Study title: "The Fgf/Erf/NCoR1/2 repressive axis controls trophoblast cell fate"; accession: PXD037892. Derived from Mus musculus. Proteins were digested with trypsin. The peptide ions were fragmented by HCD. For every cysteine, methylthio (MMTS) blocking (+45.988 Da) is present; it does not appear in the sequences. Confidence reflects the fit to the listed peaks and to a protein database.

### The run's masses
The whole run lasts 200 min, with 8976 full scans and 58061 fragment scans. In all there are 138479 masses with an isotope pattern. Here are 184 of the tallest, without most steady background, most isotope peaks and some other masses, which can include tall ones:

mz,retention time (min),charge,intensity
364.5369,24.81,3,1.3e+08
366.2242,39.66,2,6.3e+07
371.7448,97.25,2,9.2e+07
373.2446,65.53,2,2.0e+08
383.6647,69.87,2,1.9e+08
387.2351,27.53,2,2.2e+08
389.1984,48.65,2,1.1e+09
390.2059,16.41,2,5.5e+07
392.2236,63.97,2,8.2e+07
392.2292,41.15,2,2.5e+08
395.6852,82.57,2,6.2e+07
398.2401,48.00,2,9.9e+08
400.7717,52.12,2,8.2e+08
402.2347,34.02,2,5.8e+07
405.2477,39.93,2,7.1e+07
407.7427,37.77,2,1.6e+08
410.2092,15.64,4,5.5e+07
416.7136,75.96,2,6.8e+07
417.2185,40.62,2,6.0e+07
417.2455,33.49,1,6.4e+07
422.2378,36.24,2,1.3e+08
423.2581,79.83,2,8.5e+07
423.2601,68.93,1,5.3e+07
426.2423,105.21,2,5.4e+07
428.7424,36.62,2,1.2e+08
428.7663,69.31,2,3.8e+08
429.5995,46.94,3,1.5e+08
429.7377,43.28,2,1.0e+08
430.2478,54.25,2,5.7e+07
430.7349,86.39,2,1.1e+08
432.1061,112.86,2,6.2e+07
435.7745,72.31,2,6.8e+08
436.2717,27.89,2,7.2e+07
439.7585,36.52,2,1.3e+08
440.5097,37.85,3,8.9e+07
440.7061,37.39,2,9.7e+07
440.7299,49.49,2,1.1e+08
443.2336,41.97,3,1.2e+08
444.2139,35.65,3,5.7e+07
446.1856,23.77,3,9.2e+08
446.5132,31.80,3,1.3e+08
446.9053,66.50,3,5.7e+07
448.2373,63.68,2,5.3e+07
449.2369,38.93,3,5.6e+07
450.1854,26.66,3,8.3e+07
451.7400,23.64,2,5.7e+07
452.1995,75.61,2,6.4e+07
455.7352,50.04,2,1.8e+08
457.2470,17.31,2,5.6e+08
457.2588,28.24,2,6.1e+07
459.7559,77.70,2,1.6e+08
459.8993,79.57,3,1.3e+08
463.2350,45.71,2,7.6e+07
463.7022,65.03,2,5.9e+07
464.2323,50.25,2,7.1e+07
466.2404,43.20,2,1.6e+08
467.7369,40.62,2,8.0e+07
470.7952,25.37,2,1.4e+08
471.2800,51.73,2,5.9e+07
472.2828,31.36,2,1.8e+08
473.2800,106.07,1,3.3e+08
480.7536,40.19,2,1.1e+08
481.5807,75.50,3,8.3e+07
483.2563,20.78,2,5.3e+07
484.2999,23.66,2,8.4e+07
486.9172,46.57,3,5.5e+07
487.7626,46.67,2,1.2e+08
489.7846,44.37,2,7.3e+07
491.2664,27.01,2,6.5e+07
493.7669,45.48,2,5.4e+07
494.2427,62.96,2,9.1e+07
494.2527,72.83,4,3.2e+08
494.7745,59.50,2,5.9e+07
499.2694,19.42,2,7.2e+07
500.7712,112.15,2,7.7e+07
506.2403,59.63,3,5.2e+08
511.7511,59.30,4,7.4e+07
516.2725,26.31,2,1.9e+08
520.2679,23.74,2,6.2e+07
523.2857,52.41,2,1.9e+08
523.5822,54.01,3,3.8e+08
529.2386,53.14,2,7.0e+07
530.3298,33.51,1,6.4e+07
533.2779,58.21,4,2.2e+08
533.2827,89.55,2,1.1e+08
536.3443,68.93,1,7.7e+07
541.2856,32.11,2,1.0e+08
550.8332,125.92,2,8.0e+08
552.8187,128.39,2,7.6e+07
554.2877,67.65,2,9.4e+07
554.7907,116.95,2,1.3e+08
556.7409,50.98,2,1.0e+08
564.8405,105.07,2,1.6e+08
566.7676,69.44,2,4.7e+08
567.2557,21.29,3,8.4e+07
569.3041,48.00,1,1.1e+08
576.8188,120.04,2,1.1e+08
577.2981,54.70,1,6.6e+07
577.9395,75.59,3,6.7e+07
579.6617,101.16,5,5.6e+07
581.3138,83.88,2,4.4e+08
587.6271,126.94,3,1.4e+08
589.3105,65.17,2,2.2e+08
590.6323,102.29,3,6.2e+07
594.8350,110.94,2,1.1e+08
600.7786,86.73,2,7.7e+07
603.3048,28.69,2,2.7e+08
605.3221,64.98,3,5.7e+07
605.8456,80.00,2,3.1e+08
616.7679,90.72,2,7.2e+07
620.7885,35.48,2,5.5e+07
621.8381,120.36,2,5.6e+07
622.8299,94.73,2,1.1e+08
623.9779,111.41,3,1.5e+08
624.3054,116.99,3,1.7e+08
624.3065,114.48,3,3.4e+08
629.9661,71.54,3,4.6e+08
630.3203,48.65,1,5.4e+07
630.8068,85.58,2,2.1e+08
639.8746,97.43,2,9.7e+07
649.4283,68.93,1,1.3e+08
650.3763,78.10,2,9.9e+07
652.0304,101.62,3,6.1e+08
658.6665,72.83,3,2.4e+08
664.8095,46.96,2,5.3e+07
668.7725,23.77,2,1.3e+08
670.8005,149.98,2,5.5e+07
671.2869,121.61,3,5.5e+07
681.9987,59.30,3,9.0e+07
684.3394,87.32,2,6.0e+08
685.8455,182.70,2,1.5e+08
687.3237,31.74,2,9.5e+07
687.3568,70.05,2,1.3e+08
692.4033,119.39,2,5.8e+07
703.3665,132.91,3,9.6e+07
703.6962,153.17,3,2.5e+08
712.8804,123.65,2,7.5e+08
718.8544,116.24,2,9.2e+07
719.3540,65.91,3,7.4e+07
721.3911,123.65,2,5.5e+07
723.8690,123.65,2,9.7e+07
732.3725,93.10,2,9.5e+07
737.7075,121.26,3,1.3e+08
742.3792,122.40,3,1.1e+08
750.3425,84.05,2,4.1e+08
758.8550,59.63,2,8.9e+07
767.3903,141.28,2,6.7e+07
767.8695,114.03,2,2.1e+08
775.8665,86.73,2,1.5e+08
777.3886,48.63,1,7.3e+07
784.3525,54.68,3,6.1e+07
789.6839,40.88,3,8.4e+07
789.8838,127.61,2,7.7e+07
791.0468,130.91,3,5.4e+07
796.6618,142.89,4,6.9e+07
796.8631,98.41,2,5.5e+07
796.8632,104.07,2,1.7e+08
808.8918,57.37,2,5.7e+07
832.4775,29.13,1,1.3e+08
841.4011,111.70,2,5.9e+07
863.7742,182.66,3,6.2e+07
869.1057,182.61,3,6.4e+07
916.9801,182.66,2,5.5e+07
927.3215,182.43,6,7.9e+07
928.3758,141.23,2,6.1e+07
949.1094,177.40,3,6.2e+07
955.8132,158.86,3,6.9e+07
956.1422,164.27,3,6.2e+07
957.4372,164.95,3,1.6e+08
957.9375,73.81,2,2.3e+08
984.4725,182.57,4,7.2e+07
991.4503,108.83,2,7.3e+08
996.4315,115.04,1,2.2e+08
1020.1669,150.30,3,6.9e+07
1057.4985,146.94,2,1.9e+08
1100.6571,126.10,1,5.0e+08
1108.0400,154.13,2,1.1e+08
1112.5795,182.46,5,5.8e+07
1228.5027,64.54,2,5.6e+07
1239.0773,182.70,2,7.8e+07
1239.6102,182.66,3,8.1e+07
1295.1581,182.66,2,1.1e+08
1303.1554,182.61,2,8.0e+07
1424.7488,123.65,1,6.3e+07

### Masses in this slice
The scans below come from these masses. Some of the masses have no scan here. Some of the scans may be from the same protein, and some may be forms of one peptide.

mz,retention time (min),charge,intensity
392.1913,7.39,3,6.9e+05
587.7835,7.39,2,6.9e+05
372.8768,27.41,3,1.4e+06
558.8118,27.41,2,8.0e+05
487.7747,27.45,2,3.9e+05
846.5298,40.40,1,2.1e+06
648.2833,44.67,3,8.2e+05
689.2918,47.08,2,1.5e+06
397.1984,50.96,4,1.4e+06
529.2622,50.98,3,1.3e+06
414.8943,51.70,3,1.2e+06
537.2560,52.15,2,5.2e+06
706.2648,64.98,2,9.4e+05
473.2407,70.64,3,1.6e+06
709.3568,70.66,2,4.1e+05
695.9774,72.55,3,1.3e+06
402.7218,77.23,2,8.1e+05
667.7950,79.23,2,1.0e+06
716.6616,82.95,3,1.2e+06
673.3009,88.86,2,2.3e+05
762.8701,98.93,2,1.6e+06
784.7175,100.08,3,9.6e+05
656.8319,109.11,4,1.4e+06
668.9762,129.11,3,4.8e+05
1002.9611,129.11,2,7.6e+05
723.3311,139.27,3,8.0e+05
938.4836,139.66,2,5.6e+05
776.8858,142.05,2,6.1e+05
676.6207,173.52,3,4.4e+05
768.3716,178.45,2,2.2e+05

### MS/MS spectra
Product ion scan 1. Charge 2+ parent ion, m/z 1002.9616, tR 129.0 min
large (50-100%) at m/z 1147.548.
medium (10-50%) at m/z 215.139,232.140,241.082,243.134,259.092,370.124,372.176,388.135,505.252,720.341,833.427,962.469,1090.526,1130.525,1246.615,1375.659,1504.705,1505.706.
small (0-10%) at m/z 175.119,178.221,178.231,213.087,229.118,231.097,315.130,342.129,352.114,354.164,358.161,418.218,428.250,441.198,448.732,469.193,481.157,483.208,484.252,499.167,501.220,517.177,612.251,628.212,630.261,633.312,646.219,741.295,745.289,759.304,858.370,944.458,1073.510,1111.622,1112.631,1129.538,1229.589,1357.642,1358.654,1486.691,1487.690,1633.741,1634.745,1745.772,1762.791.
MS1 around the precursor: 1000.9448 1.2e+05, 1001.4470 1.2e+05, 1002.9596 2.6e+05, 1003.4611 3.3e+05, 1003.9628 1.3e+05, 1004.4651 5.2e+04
Assignments: 175.119 -> y1, 215.139 -> a2, 229.118 -> int EV, 231.097 -> int EE-CO, 232.140 -> y2, 241.082 -> int EE-H2O, 243.134 -> b2, 259.092 -> int EE, 315.130 -> int GQE, 354.164 -> b3-H2O, 358.161 -> int EEV, 370.124 -> int EEE-H2O, 372.176 -> b3, 388.135 -> int EEE, 418.218 -> y3, 483.208 -> b4-H2O, 501.220 -> b4, 505.252 -> y4, 517.177 -> int EEEE, 612.251 -> b5-H2O, 630.261 -> b5, 633.312 -> y5, 720.341 -> y6, 741.295 -> b6-H2O, 759.304 -> b6, 833.427 -> y7, 858.370 -> b7, 944.458 -> y8-H2O, 962.469 -> y8, 1073.510 -> y9-NH3, 1090.526 -> y9, 1129.538 -> y10-H2O, 1130.525 -> y10-NH3, 1147.548 -> y10, 1229.589 -> y11-NH3, 1246.615 -> y11, 1357.642 -> y12-H2O, 1358.654 -> y12-H2O isotope, 1375.659 -> y12, 1486.691 -> y13-H2O, 1487.690 -> y13-H2O isotope, 1504.705 -> y13, 1505.706 -> y13 isotope, 1633.741 -> y14, 1634.745 -> y14 isotope, 1745.772 -> y15-NH3, 1762.791 -> y15
Matches:
1. IEEEEEVGQELSQSWGR - 99%
From: Inactive tyrosine-protein kinase PRAG1 (Prag1, Q571I4)

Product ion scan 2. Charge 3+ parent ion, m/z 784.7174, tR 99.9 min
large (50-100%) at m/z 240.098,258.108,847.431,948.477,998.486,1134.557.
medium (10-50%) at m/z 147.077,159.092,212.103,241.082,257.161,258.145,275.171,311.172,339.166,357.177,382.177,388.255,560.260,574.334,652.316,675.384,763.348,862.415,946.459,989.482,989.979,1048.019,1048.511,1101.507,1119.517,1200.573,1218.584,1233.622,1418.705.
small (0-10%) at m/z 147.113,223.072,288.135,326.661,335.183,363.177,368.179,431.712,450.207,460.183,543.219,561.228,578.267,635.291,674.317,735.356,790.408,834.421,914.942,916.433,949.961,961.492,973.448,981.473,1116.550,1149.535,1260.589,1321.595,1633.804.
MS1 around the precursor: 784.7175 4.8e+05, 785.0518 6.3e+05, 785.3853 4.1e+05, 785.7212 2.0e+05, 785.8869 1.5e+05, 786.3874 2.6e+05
Assignments: 147.113 -> y1, 159.092 -> imm W, 240.098 -> b2-H2O, 241.082 -> b2-NH3, 257.161 -> y2-H2O, 258.108 -> b2, 258.145 -> y2-NH3, 275.171 -> y2, 288.135 -> int WT, 339.166 -> b3-H2O, 357.177 -> b3, 363.177 -> int PAGH, 388.255 -> y3, 450.207 -> int PAGHS, 460.183 -> int WTGD, 560.260 -> b11(2+), 574.334 -> y4, 578.267 -> int PAGHSQ, 675.384 -> y5, 790.408 -> y6, 847.431 -> y7, 916.433 -> b9-H2O, 948.477 -> y8, 949.961 -> y17(2+), 973.448 -> b10-H2O, 989.482 -> y18-H2O(2+), 989.979 -> y18-NH3(2+), 998.486 -> y18(2+), 1048.019 -> y19(2+), 1048.511 -> y19(2+) isotope, 1101.507 -> b11-H2O, 1116.550 -> y9-H2O, 1119.517 -> b11, 1134.557 -> y9, 1200.573 -> b12-H2O, 1218.584 -> b12, 1233.622 -> y10, 1418.705 -> y12, 1633.804 -> y14
Matches:
1. EQVPAGHSQGQVWTGDTWIQK - 99%
From: Inactive tyrosine-protein kinase PRAG1 (Prag1, Q571I4)

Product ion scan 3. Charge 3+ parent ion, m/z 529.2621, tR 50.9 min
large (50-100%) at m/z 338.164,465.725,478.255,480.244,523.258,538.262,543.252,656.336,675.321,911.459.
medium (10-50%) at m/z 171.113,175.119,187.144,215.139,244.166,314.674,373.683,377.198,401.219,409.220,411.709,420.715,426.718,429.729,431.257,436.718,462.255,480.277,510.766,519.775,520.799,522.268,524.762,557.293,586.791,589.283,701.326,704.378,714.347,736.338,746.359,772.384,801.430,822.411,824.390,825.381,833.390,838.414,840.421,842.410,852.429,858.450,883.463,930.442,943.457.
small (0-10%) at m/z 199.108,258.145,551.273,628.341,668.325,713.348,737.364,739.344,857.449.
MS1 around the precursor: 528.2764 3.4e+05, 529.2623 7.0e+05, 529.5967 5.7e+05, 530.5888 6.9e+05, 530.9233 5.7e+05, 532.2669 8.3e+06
Assignments: 175.119 -> y1, 338.164 -> y5(2+), 373.683 -> y6(2+), 377.198 -> b7(2+), 409.220 -> y3, 411.709 -> b8-H2O(2+), 420.715 -> b8(2+), 465.725 -> y8(2+), 522.268 -> y9(2+), 523.258 -> precursor-H2O(3+), 524.762 -> b10(2+), 538.262 -> y4, 543.252 -> b5, 586.791 -> y10(2+), 589.283 -> b11(2+), 628.341 -> a6, 656.336 -> b6, 675.321 -> y5, 746.359 -> y6, 822.411 -> b8-H2O, 833.390 -> y7, 840.421 -> b8, 883.463 -> a9, 911.459 -> b9, 930.442 -> y8
Matches:
1. AGREELPSAHESFR - 99%
From: Inactive tyrosine-protein kinase PRAG1 (Prag1, Q571I4)

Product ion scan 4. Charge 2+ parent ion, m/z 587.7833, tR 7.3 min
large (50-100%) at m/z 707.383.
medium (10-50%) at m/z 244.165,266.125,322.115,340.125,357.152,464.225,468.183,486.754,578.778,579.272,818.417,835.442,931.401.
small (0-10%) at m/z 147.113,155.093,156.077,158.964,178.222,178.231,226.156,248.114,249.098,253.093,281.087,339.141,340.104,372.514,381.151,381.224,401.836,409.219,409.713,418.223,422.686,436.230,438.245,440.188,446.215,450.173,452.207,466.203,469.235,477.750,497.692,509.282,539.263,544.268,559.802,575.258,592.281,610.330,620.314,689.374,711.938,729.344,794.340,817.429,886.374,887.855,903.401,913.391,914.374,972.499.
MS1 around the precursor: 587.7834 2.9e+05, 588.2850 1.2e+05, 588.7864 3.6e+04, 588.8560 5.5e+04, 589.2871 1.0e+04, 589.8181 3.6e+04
Assignments: 147.113 -> y1, 226.156 -> y2-H2O, 244.165 -> y2, 253.093 -> int DH, 266.125 -> int HQ, 322.115 -> b3-H2O, 340.125 -> b3, 381.151 -> int DHQ, 381.224 -> y3, 409.219 -> y8-H2O(2+), 409.713 -> y8-NH3(2+), 418.223 -> y8(2+), 438.245 -> y4, 440.188 -> a4, 450.173 -> b4-H2O, 464.225 -> int HQPT, 466.203 -> b9(2+), 468.183 -> b4, 477.750 -> y9-H2O(2+), 486.754 -> y9(2+), 509.282 -> y5, 544.268 -> y10(2+), 578.778 -> precursor-H2O(2+), 579.272 -> precursor-NH3(2+), 610.330 -> y6, 689.374 -> y7-H2O, 707.383 -> y7, 794.340 -> b8, 817.429 -> y8-H2O, 818.417 -> y8-NH3, 835.442 -> y8, 903.401 -> a9, 913.391 -> b9-H2O, 914.374 -> b9-NH3, 931.401 -> b9, 972.499 -> y9
Matches:
1. SDHQPTAGHPK - 99%
From: Inactive tyrosine-protein kinase PRAG1 (Prag1, Q571I4)

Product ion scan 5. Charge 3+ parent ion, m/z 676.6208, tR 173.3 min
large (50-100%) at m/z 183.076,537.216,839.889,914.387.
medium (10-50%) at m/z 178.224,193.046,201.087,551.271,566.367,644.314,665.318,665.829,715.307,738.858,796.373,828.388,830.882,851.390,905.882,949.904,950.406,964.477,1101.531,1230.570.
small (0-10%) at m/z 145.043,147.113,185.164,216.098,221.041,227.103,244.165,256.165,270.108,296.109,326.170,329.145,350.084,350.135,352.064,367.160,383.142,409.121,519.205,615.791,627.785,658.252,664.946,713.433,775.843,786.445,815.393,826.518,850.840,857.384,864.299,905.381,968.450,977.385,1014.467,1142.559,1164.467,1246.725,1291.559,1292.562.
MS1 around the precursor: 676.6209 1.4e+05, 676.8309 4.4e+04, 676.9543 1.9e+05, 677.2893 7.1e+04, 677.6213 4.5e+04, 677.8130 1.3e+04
Assignments: 147.113 -> y1, 183.076 -> b2-H2O, 193.046 -> int AC-CO, 201.087 -> b2, 221.041 -> int AC, 296.109 -> y2, 350.084 -> b3, 350.135 -> int SDF, 352.064 -> int CSD, 383.142 -> y3, 519.205 -> y5-H2O, 537.216 -> y5, 551.271 -> y9(2+), 615.791 -> y10(2+), 738.858 -> y12(2+), 796.373 -> y13(2+), 830.882 -> y14-H2O(2+), 839.889 -> y14(2+), 851.390 -> y7, 905.381 -> y15-H2O(2+), 905.882 -> y15-NH3(2+), 914.387 -> y15(2+), 949.904 -> y16(2+), 950.406 -> y16(2+) isotope, 964.477 -> y8, 1101.531 -> y9, 1230.570 -> y10
Matches:
1. (+42.01)-SACSDFVEHIWKPGSCK - 99%
From: Inactive tyrosine-protein kinase PRAG1 (Prag1, Q571I4)

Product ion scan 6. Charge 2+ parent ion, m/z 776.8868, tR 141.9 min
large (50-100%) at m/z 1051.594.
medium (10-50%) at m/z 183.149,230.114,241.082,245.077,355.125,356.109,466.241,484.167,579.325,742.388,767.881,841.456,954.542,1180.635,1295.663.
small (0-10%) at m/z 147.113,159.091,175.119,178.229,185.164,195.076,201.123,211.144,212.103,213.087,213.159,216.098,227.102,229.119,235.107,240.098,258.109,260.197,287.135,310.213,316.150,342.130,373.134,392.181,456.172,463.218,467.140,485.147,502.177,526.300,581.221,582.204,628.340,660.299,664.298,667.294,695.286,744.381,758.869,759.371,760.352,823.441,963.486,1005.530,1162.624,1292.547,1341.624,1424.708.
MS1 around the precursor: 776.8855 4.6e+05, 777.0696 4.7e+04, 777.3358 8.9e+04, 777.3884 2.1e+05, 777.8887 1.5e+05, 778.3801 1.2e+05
Assignments: 175.119 -> y1, 183.149 -> int PI-CO, 185.164 -> int IV-CO, 211.144 -> int PI, 213.159 -> int IV, 227.102 -> int EP, 230.114 -> a2, 235.107 -> int SF, 240.098 -> b2-H2O, 241.082 -> b2-NH3, 245.077 -> int ED, 258.109 -> b2, 310.213 -> int PIV, 342.130 -> int DEP, 355.125 -> b3-H2O, 356.109 -> b3-NH3, 373.134 -> b3, 466.241 -> y4, 484.167 -> b4-H2O, 485.147 -> b4-NH3, 502.177 -> b4, 526.300 -> y9(2+), 579.325 -> y5, 581.221 -> b5-H2O, 582.204 -> b5-NH3, 695.286 -> b6-NH3, 742.388 -> y6, 767.881 -> precursor-H2O(2+), 823.441 -> y7-H2O, 841.456 -> y7, 954.542 -> y8, 1051.594 -> y9, 1162.624 -> y10-H2O, 1180.635 -> y10, 1295.663 -> y11, 1424.708 -> y12
Matches:
1. QEDEPIVYLGSFR - 99%
From: Inactive tyrosine-protein kinase PRAG1 (Prag1, Q571I4)

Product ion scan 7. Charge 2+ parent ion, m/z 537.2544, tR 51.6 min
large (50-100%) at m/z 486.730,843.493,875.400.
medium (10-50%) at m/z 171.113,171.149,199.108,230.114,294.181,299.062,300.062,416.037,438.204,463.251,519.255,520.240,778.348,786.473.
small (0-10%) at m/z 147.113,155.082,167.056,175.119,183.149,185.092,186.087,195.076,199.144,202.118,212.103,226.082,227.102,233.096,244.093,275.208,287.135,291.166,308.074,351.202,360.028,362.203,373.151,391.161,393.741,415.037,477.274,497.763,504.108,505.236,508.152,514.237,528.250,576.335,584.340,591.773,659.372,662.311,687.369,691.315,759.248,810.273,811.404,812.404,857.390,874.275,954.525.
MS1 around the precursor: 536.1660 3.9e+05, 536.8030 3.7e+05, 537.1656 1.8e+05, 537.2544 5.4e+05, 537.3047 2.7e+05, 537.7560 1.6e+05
Assignments: 171.113 -> a2, 175.119 -> y1, 185.092 -> int PS, 199.108 -> b2, 244.093 -> int QD, 438.204 -> y7(2+), 486.730 -> y8(2+), 505.236 -> y4, 528.250 -> precursor-H2O(2+), 691.315 -> y5, 778.348 -> y6, 857.390 -> y7-H2O, 875.400 -> y7
Matches:
1. TPPSWSQDR - 99%
From: Inactive tyrosine-protein kinase PRAG1 (Prag1, Q571I4)
Further peaks fit a co-eluting peptide: TQGPILTASGK, charge 2, m/z 536.80; its peaks: 147.113 -> y1, 230.114 -> b2, 287.135 -> b3, 291.166 -> y3, 362.203 -> y4, 463.251 -> y5, 576.335 -> y6, 786.473 -> y8, 843.493 -> y9

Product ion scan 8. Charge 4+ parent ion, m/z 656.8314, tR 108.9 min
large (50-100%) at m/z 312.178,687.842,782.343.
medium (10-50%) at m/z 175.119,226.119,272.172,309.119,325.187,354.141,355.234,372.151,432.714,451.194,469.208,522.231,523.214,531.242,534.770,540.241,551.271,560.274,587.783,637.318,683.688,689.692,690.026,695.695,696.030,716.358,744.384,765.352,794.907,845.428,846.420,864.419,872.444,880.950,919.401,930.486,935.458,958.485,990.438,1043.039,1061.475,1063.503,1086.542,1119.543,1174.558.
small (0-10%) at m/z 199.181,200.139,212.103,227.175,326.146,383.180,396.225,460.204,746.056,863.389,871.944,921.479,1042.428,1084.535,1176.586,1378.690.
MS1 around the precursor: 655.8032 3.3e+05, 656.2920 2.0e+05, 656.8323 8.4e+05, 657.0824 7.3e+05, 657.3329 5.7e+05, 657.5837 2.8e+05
Assignments: 175.119 -> y1, 212.103 -> int NP, 226.119 -> int PQ, 312.178 -> y2, 325.187 -> int PQV, 354.141 -> b4-H2O, 372.151 -> b4, 396.225 -> int APQV, 451.194 -> b5-H2O, 460.204 -> y7(2+), 469.208 -> b5, 522.231 -> b6-H2O, 523.214 -> b6-NH3, 531.242 -> y9(2+), 540.241 -> b6, 587.783 -> y10(2+), 637.318 -> y11(2+), 687.842 -> y12(2+), 695.695 -> y19(3+), 696.030 -> y19(3+) isotope, 744.384 -> y13(2+), 765.352 -> b8, 782.343 -> y6, 794.907 -> y14(2+), 845.428 -> y15(2+), 864.419 -> b9, 871.944 -> y16-H2O(2+), 872.444 -> y16-NH3(2+), 880.950 -> y16(2+), 919.401 -> y7, 921.479 -> y17-H2O(2+), 930.486 -> y17(2+), 935.458 -> b10, 990.438 -> y8, 1043.039 -> y19(2+), 1061.475 -> y9, 1119.543 -> b12-H2O, 1174.558 -> y10
Matches:
1. EGANPAPQVATTITVIAAHPEEDHR - 99%
From: Inactive tyrosine-protein kinase PRAG1 (Prag1, Q571I4)
Further peaks fit a co-eluting peptide: ILQIEDSEIPR, charge 2, m/z 656.86; its peaks: 227.175 -> b2, 272.172 -> y2, 355.234 -> b3, 716.358 -> y6, 958.485 -> y8, 1086.542 -> y9

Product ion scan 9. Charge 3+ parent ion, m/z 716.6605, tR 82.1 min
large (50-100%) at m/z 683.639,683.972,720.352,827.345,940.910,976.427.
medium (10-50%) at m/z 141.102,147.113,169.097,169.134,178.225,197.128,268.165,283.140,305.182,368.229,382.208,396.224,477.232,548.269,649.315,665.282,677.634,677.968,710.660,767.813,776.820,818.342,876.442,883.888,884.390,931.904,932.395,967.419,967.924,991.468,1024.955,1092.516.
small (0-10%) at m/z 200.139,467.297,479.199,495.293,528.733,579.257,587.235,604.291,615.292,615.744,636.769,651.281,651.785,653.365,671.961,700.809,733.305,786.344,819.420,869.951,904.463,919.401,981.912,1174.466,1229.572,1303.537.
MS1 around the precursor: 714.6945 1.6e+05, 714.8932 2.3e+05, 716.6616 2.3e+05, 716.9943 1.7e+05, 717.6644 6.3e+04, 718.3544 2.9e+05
Assignments: 141.102 -> int PA-CO, 147.113 -> y1, 169.097 -> int PA, 169.134 -> a2, 197.128 -> b2, 200.139 -> y2-H2O, 268.165 -> b3, 283.140 -> int PAN, 305.182 -> y3, 382.208 -> b4, 396.224 -> int PANL, 467.297 -> a5, 477.232 -> y5, 495.293 -> b5, 528.733 -> b10(2+), 548.269 -> y6, 579.257 -> b11(2+), 615.292 -> y13(2+), 636.769 -> b12(2+), 649.315 -> y7, 665.282 -> b13(2+), 683.639 -> y21(3+), 683.972 -> y21(3+) isotope, 710.660 -> precursor-H2O(3+), 720.352 -> y8, 733.305 -> y15(2+), 767.813 -> y16-H2O(2+), 776.820 -> y16(2+), 818.342 -> y17-H2O(2+), 819.420 -> y9, 827.345 -> y17(2+), 876.442 -> y10, 883.888 -> y18(2+), 884.390 -> y18(2+) isotope, 919.401 -> b9, 931.904 -> y19-H2O(2+), 932.395 -> y19-NH3(2+), 940.910 -> y19(2+), 967.419 -> y20-H2O(2+), 967.924 -> y20-H2O(2+) isotope, 976.427 -> y20(2+), 991.468 -> y11, 1024.955 -> y21(2+), 1092.516 -> y12, 1229.572 -> y13
Matches:
1. VPANLTSSCHTN(+0.98)GVATAGDSAK - 99%
From: Inactive tyrosine-protein kinase PRAG1 (Prag1, Q571I4)

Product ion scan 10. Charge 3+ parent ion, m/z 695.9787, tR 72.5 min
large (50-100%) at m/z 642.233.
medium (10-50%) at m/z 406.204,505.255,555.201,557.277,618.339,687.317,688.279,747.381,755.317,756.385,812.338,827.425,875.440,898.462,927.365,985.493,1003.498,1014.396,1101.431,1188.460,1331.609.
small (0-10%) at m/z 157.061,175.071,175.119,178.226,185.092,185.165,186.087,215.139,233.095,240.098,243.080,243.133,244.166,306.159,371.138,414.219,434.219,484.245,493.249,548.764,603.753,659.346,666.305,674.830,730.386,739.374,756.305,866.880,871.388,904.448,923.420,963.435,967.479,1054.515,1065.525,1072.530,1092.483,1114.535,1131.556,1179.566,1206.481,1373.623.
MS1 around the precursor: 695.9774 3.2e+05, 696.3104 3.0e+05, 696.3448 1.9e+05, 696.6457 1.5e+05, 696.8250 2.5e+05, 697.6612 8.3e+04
Assignments: 157.061 -> int SS-H2O, 175.071 -> int SS, 175.119 -> y1, 185.092 -> int PS, 406.204 -> y4, 414.219 -> b8(2+), 484.245 -> b10-H2O(2+), 493.249 -> b10(2+), 555.201 -> y5, 642.233 -> y6, 666.305 -> b14(2+), 755.317 -> y7, 756.385 -> b7, 812.338 -> y8, 827.425 -> b8, 898.462 -> b9, 927.365 -> y9, 967.479 -> b10-H2O, 985.493 -> b10, 1014.396 -> y10, 1054.515 -> b11-H2O, 1072.530 -> b11, 1101.431 -> y11, 1188.460 -> y12, 1331.609 -> b14
Matches:
1. KPSLNSEAASSSDGLSCGSSR - 99%
From: Inactive tyrosine-protein kinase PRAG1 (Prag1, Q571I4)

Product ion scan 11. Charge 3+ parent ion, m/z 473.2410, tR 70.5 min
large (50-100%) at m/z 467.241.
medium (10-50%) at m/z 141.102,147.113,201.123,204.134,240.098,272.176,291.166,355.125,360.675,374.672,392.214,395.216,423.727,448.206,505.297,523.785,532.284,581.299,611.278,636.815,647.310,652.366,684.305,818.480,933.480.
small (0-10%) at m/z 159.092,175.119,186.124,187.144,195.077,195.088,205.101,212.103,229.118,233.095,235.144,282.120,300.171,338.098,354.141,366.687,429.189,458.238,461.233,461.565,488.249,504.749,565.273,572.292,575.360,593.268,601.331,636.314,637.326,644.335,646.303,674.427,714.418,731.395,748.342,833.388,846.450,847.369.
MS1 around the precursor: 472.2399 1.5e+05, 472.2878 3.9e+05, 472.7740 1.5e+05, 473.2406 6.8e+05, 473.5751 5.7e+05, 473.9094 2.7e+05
Assignments: 147.113 -> y1, 186.124 -> y2-H2O, 195.088 -> int GH, 201.123 -> int LS, 204.134 -> y2, 229.118 -> int DL, 240.098 -> b2-NH3, 282.120 -> int SGH, 291.166 -> y3, 354.141 -> b3-H2O, 355.125 -> b3-NH3, 374.672 -> b7-H2O(2+), 392.214 -> y4, 395.216 -> y7(2+), 423.727 -> y8(2+), 429.189 -> int SGHF, 448.206 -> b8-H2O(2+), 458.238 -> y9-H2O(2+), 467.241 -> y9(2+), 504.749 -> b9-H2O(2+), 505.297 -> y5, 523.785 -> y10(2+), 572.292 -> y11-H2O(2+), 581.299 -> y11(2+), 611.278 -> b6-H2O, 636.815 -> y12-NH3(2+), 652.366 -> y6, 748.342 -> b7-H2O, 846.450 -> y8, 933.480 -> y9
Matches:
1. QQDLSGHFLTSGK - 99%
From: Inactive tyrosine-protein kinase PRAG1 (Prag1, Q571I4)

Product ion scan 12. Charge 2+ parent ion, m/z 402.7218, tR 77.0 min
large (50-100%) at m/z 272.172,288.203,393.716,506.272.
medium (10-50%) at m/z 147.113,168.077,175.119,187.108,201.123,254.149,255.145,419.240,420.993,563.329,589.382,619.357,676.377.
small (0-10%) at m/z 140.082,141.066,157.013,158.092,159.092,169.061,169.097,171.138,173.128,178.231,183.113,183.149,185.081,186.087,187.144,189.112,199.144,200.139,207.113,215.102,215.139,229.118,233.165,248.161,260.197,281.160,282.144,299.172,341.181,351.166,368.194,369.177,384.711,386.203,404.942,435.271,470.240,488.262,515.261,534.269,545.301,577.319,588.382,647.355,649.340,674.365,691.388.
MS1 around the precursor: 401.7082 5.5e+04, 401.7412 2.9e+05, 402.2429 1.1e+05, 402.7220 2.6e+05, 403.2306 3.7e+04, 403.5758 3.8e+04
Assignments: 158.092 -> a2, 168.077 -> b2-H2O, 169.061 -> b2-NH3, 173.128 -> int LS-CO, 175.119 -> y1, 183.113 -> int LS-H2O, 186.087 -> b2, 201.123 -> int LS, 255.145 -> y2-NH3, 272.172 -> y2, 281.160 -> b3-H2O, 282.144 -> b3-NH3, 299.172 -> b3, 368.194 -> b4-H2O, 369.177 -> b4-NH3, 386.203 -> b4, 393.716 -> precursor-H2O(2+), 419.240 -> y3, 488.262 -> y4-H2O, 506.272 -> y4, 515.261 -> b5-H2O, 619.357 -> y5, 676.377 -> y6
Matches:
1. QGLSFPR - 99%
From: Inactive tyrosine-protein kinase PRAG1 (Prag1, Q571I4)

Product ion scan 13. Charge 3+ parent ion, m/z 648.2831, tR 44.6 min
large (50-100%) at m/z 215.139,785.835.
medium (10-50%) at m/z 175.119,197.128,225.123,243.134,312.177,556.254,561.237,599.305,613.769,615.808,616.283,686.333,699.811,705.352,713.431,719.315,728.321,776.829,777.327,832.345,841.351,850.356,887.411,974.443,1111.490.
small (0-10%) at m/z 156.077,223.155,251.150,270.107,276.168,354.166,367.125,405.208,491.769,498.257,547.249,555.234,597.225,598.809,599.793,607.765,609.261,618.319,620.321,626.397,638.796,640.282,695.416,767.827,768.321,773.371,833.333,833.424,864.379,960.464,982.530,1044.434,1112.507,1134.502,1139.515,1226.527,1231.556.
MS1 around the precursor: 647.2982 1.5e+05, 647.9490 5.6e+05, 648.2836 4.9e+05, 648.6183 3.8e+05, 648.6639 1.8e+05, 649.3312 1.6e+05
Assignments: 175.119 -> y1, 215.139 -> a2, 225.123 -> b2-H2O, 243.134 -> b2, 312.177 -> y2, 354.166 -> b3-H2O, 498.257 -> y3, 547.249 -> y9-H2O(2+), 556.254 -> y9(2+), 599.305 -> y4, 613.769 -> y10(2+), 640.282 -> y11-H2O(2+), 686.333 -> y5, 699.811 -> y12(2+), 719.315 -> y13-H2O(2+), 728.321 -> y13(2+), 773.371 -> y6, 776.829 -> y14-H2O(2+), 777.327 -> y14-NH3(2+), 785.835 -> y14(2+), 841.351 -> y15-H2O(2+), 850.356 -> y15(2+), 887.411 -> y7, 974.443 -> y8, 1226.527 -> y10
Matches:
1. ELEN(+0.98)GTADHSNSSTWHR with an M+1 precursor - 90%
From: Inactive tyrosine-protein kinase PRAG1 (Prag1, Q571I4)

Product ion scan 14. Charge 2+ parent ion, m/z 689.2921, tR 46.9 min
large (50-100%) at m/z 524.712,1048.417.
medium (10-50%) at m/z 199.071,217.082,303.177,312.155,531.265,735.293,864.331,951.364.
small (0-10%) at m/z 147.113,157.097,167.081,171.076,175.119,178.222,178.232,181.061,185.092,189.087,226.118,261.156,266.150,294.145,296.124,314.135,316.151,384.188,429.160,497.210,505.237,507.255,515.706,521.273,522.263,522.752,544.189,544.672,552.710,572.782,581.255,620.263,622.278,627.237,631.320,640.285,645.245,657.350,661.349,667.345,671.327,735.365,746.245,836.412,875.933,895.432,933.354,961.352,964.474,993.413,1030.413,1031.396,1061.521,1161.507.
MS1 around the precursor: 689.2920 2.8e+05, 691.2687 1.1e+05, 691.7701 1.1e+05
Assignments: 157.097 -> int PS-CO, 167.081 -> int PS-H2O, 175.119 -> y1, 185.092 -> int PS, 189.087 -> a2, 199.071 -> b2-H2O, 217.082 -> b2, 296.124 -> int PSE-H2O, 303.177 -> y2, 312.155 -> b3-H2O, 314.135 -> int PSE, 429.160 -> int PSED, 505.237 -> y4, 515.706 -> y9-H2O(2+), 524.712 -> y9(2+), 544.189 -> int PSEDD, 581.255 -> y10(2+), 620.263 -> y5, 735.293 -> y6, 864.331 -> y7, 933.354 -> y8-H2O, 951.364 -> y8, 1030.413 -> y9-H2O, 1031.396 -> y9-NH3, 1048.417 -> y9, 1161.507 -> y10
Matches:
1. ESLPSEDDSDQR - 99%
From: Inactive tyrosine-protein kinase PRAG1 (Prag1, Q571I4)
Further peaks fit a co-eluting peptide: ESTPQTLDSSASR, charge 2, m/z 689.83; its peaks: 507.255 -> y5, 622.278 -> y6, 735.365 -> y7, 836.412 -> y8, 964.474 -> y9, 1061.521 -> y10

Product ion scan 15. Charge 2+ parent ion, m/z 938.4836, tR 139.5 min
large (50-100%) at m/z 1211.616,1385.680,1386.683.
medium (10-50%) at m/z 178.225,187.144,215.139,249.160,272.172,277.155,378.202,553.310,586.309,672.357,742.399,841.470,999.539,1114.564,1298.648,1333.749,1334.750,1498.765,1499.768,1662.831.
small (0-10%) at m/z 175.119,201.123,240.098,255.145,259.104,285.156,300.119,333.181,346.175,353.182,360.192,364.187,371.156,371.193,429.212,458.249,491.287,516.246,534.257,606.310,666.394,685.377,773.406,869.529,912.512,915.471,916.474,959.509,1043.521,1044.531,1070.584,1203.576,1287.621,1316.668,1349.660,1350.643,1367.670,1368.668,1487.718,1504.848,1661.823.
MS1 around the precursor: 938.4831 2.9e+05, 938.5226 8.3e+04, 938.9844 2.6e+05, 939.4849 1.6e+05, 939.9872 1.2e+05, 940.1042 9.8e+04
Assignments: 175.119 -> y1, 187.144 -> a2, 201.123 -> int LS, 215.139 -> b2, 249.160 -> int IY-CO, 255.145 -> y2-NH3, 272.172 -> y2, 277.155 -> int IY, 285.156 -> int GVQ, 300.119 -> int SPD, 346.175 -> int YLS-H2O, 360.192 -> b3-H2O, 364.187 -> int YLS, 371.156 -> int PDSA, 378.202 -> b3, 458.249 -> y3, 491.287 -> b4, 586.309 -> y4, 606.310 -> y11(2+), 685.377 -> y5, 742.399 -> y6, 841.470 -> y7, 912.512 -> y8, 999.539 -> y9, 1114.564 -> y10, 1211.616 -> y11, 1298.648 -> y12, 1367.670 -> y13-H2O, 1368.668 -> y13-H2O isotope, 1385.680 -> y13, 1386.683 -> y13 isotope, 1498.765 -> y14, 1499.768 -> y14 isotope, 1661.823 -> y15, 1662.831 -> y15 isotope
Matches:
1. TIYLSSPDSAVGVQWPR - 99%
From: Inactive tyrosine-protein kinase PRAG1 (Prag1, Q571I4)

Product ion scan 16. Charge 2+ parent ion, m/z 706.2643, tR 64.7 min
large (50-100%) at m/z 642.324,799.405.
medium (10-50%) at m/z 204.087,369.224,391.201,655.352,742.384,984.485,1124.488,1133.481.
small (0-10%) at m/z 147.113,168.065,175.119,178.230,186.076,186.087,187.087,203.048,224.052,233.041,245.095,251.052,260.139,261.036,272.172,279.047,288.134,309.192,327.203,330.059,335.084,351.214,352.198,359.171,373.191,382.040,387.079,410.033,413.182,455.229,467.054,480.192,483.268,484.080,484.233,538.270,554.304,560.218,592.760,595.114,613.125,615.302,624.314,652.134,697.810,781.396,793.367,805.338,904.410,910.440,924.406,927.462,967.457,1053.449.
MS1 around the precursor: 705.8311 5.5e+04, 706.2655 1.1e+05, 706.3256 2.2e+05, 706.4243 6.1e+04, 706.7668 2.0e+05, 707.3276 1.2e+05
Assignments: 175.119 -> y1, 186.087 -> int GQ, 251.052 -> a2, 261.036 -> b2-H2O, 272.172 -> y2, 279.047 -> b2, 335.084 -> int CGQ, 351.214 -> y3-H2O, 352.198 -> y3-NH3, 369.224 -> y3, 391.201 -> y8-H2O(2+), 410.033 -> b3-H2O, 455.229 -> y9-H2O(2+), 467.054 -> b4-H2O, 483.268 -> y4, 484.080 -> int CCGQ, 484.233 -> y10-NH3(2+), 554.304 -> y5, 595.114 -> b5-H2O, 613.125 -> b5, 652.134 -> b6-H2O, 655.352 -> y6, 742.384 -> y7, 781.396 -> y8-H2O, 799.405 -> y8, 910.440 -> y9-NH3, 927.462 -> y9, 967.457 -> y10-NH3, 984.485 -> y10, 1133.481 -> y11
Matches:
1. ECCGQGSTANPPR - 99%
From: Inactive tyrosine-protein kinase PRAG1 (Prag1, Q571I4)

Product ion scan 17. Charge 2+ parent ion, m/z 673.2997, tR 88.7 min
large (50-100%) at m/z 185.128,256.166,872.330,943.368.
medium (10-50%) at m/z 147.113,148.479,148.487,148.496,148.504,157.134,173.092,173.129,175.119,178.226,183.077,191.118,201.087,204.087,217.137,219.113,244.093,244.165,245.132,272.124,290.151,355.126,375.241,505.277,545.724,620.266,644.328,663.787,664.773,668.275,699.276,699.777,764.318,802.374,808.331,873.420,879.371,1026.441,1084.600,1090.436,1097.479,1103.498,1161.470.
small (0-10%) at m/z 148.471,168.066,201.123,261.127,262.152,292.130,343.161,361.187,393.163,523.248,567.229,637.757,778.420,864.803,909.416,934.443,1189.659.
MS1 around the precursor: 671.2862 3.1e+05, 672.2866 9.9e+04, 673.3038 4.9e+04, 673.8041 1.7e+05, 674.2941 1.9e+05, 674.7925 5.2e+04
Assignments: 147.113 -> y1, 157.134 -> a2, 185.128 -> b2, 244.165 -> y2, 256.166 -> b3, 290.151 -> int AAF, 361.187 -> int AAFA, 393.163 -> y3, 545.724 -> y10(2+), 567.229 -> y5, 668.275 -> y6, 808.331 -> y8-CH4SO, 872.330 -> y8, 879.371 -> y9-CH4SO, 943.368 -> y9, 1026.441 -> y10-CH4SO, 1090.436 -> y10, 1097.479 -> y11-CH4SO, 1161.470 -> y11
Matches:
1. LAAFAGM(+15.99)TSSCPK - 99%
From: Inactive tyrosine-protein kinase PRAG1 (Prag1, Q571I4)

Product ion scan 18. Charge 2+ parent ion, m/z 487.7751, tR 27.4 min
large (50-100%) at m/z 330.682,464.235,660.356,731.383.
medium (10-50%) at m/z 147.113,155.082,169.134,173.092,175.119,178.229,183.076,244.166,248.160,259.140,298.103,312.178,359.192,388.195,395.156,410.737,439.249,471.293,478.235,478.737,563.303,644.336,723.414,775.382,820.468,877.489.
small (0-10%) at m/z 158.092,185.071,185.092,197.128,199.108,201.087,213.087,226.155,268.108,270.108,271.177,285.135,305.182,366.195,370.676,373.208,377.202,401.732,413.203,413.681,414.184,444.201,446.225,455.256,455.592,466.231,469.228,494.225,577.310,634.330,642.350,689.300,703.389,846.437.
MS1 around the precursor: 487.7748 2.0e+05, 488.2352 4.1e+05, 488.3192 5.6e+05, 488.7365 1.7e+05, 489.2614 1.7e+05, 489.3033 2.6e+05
Assignments: 147.113 -> y1, 155.082 -> b2, 226.155 -> y2-H2O, 244.166 -> y2, 366.195 -> b7(2+), 373.208 -> y3, 401.732 -> y7-H2O(2+), 410.737 -> y7(2+), 439.249 -> y8(2+), 577.310 -> int PPRPE, 703.389 -> a7, 723.414 -> y6, 731.383 -> b7, 820.468 -> y7, 877.489 -> y8
Matches:
1. PGPPRPEPK - 99%
From: Inactive tyrosine-protein kinase PRAG1 (Prag1, Q571I4)

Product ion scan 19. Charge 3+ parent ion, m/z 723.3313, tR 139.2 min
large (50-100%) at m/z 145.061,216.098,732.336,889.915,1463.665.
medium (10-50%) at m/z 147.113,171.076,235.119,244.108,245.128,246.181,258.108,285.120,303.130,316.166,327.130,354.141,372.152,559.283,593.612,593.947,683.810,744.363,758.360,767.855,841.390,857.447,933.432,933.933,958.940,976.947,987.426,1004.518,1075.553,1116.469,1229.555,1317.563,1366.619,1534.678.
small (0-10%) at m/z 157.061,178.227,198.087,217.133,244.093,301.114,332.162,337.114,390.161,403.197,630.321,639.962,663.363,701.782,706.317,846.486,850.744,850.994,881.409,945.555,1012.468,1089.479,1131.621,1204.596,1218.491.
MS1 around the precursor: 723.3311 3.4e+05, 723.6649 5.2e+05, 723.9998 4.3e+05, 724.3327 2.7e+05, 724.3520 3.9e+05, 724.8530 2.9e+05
Assignments: 145.061 -> b2, 147.113 -> y1, 198.087 -> b3-H2O, 216.098 -> b3, 217.133 -> int PF-CO, 235.119 -> int PH, 244.093 -> int EN, 245.128 -> int PF, 246.181 -> y2, 285.120 -> b4-H2O, 303.130 -> b4, 316.166 -> int PFA, 332.162 -> int SPF, 372.152 -> b5-H2O, 390.161 -> b5, 403.197 -> int SPFA, 663.363 -> int PFAPHL, 683.810 -> y11(2+), 706.317 -> int PHLEND, 732.336 -> y12(2+), 758.360 -> y6, 767.855 -> y13(2+), 841.390 -> y14(2+), 881.409 -> y15-NH3(2+), 889.915 -> y15(2+), 933.432 -> y16(2+), 933.933 -> y16(2+) isotope, 976.947 -> y17(2+), 987.426 -> y8, 1012.468 -> y18(2+), 1116.469 -> y9, 1229.555 -> y10, 1366.619 -> y11, 1463.665 -> y12
Matches:
1. SGASSPFAPHLENDYCSLVK - 99%
From: Inactive tyrosine-protein kinase PRAG1 (Prag1, Q571I4)

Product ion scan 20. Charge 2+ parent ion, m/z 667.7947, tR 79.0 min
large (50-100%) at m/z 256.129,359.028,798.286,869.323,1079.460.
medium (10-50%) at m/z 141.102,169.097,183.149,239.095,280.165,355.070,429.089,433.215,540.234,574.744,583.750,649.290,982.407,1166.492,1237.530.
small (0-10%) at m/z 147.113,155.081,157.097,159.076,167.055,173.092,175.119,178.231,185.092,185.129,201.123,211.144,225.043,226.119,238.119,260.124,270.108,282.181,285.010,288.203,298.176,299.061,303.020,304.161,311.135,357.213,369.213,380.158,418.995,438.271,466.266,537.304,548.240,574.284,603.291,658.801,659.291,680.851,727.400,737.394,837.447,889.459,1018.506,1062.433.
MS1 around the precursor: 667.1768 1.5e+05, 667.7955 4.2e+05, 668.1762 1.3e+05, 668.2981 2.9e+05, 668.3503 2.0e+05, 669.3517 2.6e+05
Assignments: 141.102 -> a2, 157.097 -> int SP-CO, 159.076 -> int AS, 169.097 -> b2, 175.119 -> y1, 183.149 -> int PL-CO, 185.092 -> int SP, 185.129 -> int LA, 211.144 -> int PL, 238.119 -> b3-H2O, 256.129 -> b3, 280.165 -> int SPL-H2O, 282.181 -> int PLA, 298.176 -> int SPL, 369.213 -> int ASPL, 433.215 -> y4, 438.271 -> a5, 466.266 -> b5, 537.304 -> b6, 540.234 -> y10(2+), 548.240 -> y5, 574.744 -> y11-H2O(2+), 583.750 -> y11(2+), 649.290 -> y6, 798.286 -> y7, 869.323 -> y8, 982.407 -> y9, 1062.433 -> y10-NH3, 1079.460 -> y10, 1166.492 -> y11, 1237.530 -> y12
Matches:
1. PASPLACTDGNSR - 99%
From: Inactive tyrosine-protein kinase PRAG1 (Prag1, Q571I4)

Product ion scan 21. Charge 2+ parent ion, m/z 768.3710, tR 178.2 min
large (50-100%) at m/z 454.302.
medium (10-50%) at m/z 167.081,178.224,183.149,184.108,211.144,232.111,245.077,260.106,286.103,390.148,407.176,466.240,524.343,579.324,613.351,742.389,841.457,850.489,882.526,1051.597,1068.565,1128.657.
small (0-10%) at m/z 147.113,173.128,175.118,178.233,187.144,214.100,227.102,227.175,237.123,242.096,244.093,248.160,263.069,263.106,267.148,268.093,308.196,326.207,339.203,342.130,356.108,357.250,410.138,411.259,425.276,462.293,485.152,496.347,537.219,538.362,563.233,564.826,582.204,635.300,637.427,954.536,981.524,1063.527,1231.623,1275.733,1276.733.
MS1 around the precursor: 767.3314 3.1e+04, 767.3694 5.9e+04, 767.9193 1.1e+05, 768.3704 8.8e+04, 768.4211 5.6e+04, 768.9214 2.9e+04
Relative to scan 6, this peptide measures about 17.03 Da lighter. Shared peaks include that scan's y1, y4, y5, y6, y7, y8 and y9. Moved by the same mass: that scan's b3 to 356.108, b4 to 485.152.
Assignments: 175.118 -> y1, 342.130 -> int DEP, 356.108 -> b3, 466.240 -> y4, 485.152 -> b4, 579.324 -> y5, 582.204 -> b5, 742.389 -> y6, 841.457 -> y7, 954.536 -> y8, 1051.597 -> y9
Matches:
1. (-17.03)-QEDEPIVYLGSFR - 99%
From: Inactive tyrosine-protein kinase PRAG1 (Prag1, Q571I4)

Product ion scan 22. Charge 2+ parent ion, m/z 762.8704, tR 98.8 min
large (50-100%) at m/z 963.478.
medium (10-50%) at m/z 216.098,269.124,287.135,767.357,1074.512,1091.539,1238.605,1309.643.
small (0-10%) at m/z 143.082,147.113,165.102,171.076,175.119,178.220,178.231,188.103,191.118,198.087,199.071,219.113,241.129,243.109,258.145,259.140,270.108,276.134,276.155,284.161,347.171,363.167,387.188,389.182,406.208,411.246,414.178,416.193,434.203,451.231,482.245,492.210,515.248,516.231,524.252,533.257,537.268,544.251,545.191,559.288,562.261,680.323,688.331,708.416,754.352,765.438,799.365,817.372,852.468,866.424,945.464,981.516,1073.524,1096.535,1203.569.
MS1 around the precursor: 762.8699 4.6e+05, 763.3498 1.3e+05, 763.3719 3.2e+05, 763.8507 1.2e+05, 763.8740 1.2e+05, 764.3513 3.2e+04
Assignments: 147.113 -> y1, 188.103 -> a2, 191.118 -> int AF-CO, 198.087 -> b2-H2O, 199.071 -> b2-NH3, 216.098 -> b2, 219.113 -> int AF, 258.145 -> y2-H2O, 259.140 -> a3, 269.124 -> b3-H2O, 270.108 -> b3-NH3, 276.134 -> int FQ, 276.155 -> y2, 284.161 -> int PVS, 287.135 -> b3, 347.171 -> int AFQ, 363.167 -> int SFQ, 387.188 -> y3-H2O, 406.208 -> a4, 416.193 -> b4-H2O, 434.203 -> b4, 482.245 -> y8(2+), 492.210 -> int SFQE, 515.248 -> y4-H2O, 516.231 -> y4-NH3, 533.257 -> y4, 537.268 -> y9-H2O(2+), 544.251 -> b5-H2O, 559.288 -> int PVSFQ, 562.261 -> b5, 680.323 -> y5, 688.331 -> int PVSFQE, 754.352 -> precursor-NH3(2+), 767.357 -> y6, 866.424 -> y7, 945.464 -> y8-H2O, 963.478 -> y8, 1073.524 -> y9-H2O, 1074.512 -> y9-NH3, 1091.539 -> y9, 1238.605 -> y10, 1309.643 -> y11
Matches:
1. NTAFQPVSFQEEK - 99%
From: Inactive tyrosine-protein kinase PRAG1 (Prag1, Q571I4)

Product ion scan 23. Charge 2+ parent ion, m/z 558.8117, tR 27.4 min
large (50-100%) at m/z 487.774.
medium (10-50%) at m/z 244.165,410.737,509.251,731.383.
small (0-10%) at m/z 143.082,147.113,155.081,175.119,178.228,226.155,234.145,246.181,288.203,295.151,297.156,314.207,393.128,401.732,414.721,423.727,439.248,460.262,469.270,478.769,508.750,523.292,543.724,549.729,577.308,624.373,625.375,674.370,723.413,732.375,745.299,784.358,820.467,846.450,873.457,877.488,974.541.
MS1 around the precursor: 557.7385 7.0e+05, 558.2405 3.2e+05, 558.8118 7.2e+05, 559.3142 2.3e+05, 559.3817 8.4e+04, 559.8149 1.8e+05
Relative to scan 18, the neutral mass is about 142.07 Da heavier. Shared peaks include that scan's y1, y2, y6, y7, y7(2+), y8 and y8(2+). Moved by the same mass: that scan's b2 to 297.156 (b4 here), b7 to 873.457 (b9 here).
Assignments: 143.082 -> b2, 147.113 -> y1, 155.081 -> int PG, 226.155 -> y2-H2O, 244.165 -> y2, 297.156 -> b4, 401.732 -> y7-H2O(2+), 410.737 -> y7(2+), 439.248 -> y8(2+), 478.769 -> y9-H2O(2+), 487.774 -> y9(2+), 523.292 -> y10(2+), 577.308 -> int PPRPE, 723.413 -> y6, 820.467 -> y7, 873.457 -> b9, 877.488 -> y8, 974.541 -> y9
Matches:
1. AAPGPPRPEPK - 99%
From: Inactive tyrosine-protein kinase PRAG1 (Prag1, Q571I4)

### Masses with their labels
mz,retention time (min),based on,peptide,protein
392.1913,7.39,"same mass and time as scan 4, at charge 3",SDHQPTAGHPK,Prag1
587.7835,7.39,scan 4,SDHQPTAGHPK,Prag1
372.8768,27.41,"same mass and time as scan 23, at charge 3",AAPGPPRPEPK,Prag1
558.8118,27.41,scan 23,AAPGPPRPEPK,Prag1
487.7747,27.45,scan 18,PGPPRPEPK,Prag1
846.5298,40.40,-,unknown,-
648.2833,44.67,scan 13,ELEN(+0.98)GTADHSNSSTWHR with an M+1 precursor,Prag1
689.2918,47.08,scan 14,ESLPSEDDSDQR,Prag1
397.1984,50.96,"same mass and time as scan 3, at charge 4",AGREELPSAHESFR,Prag1
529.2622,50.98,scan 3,AGREELPSAHESFR,Prag1
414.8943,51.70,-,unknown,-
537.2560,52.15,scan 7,TPPSWSQDR,Prag1
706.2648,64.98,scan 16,ECCGQGSTANPPR,Prag1
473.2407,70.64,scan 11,QQDLSGHFLTSGK,Prag1
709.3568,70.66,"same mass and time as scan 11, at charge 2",QQDLSGHFLTSGK,Prag1
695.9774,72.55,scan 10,KPSLNSEAASSSDGLSCGSSR,Prag1
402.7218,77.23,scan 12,QGLSFPR,Prag1
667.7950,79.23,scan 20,PASPLACTDGNSR,Prag1
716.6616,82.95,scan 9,VPANLTSSCHTN(+0.98)GVATAGDSAK,Prag1
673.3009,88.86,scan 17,LAAFAGM(+15.99)TSSCPK,Prag1
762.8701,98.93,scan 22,NTAFQPVSFQEEK,Prag1
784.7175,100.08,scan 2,EQVPAGHSQGQVWTGDTWIQK,Prag1
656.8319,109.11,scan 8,EGANPAPQVATTITVIAAHPEEDHR,Prag1
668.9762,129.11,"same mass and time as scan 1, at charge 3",IEEEEEVGQELSQSWGR,Prag1
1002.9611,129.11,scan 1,IEEEEEVGQELSQSWGR,Prag1
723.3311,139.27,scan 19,SGASSPFAPHLENDYCSLVK,Prag1
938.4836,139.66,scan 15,TIYLSSPDSAVGVQWPR,Prag1
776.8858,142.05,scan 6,QEDEPIVYLGSFR,Prag1
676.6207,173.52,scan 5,(+42.01)-SACSDFVEHIWKPGSCK,Prag1
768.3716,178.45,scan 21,(-17.03)-QEDEPIVYLGSFR,Prag1

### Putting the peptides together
- Scans 1, 2, 3, 4, 5, 6, 7, 8, 9, 10, 11, 12, 13, 14, 15, 16, 17, 18, 19, 20, 21, 22 and 23: 22 peptides of Inactive tyrosine-protein kinase PRAG1 (Prag1, Q571I4). These scans cover residues 2-18, 25-35, 112-124, 129-141, 161-187, 190-202, 215-226, 284-303, 308-348, 355-367, 400-410, 412-483, 565-586 and 615-648 of its 1373 residues.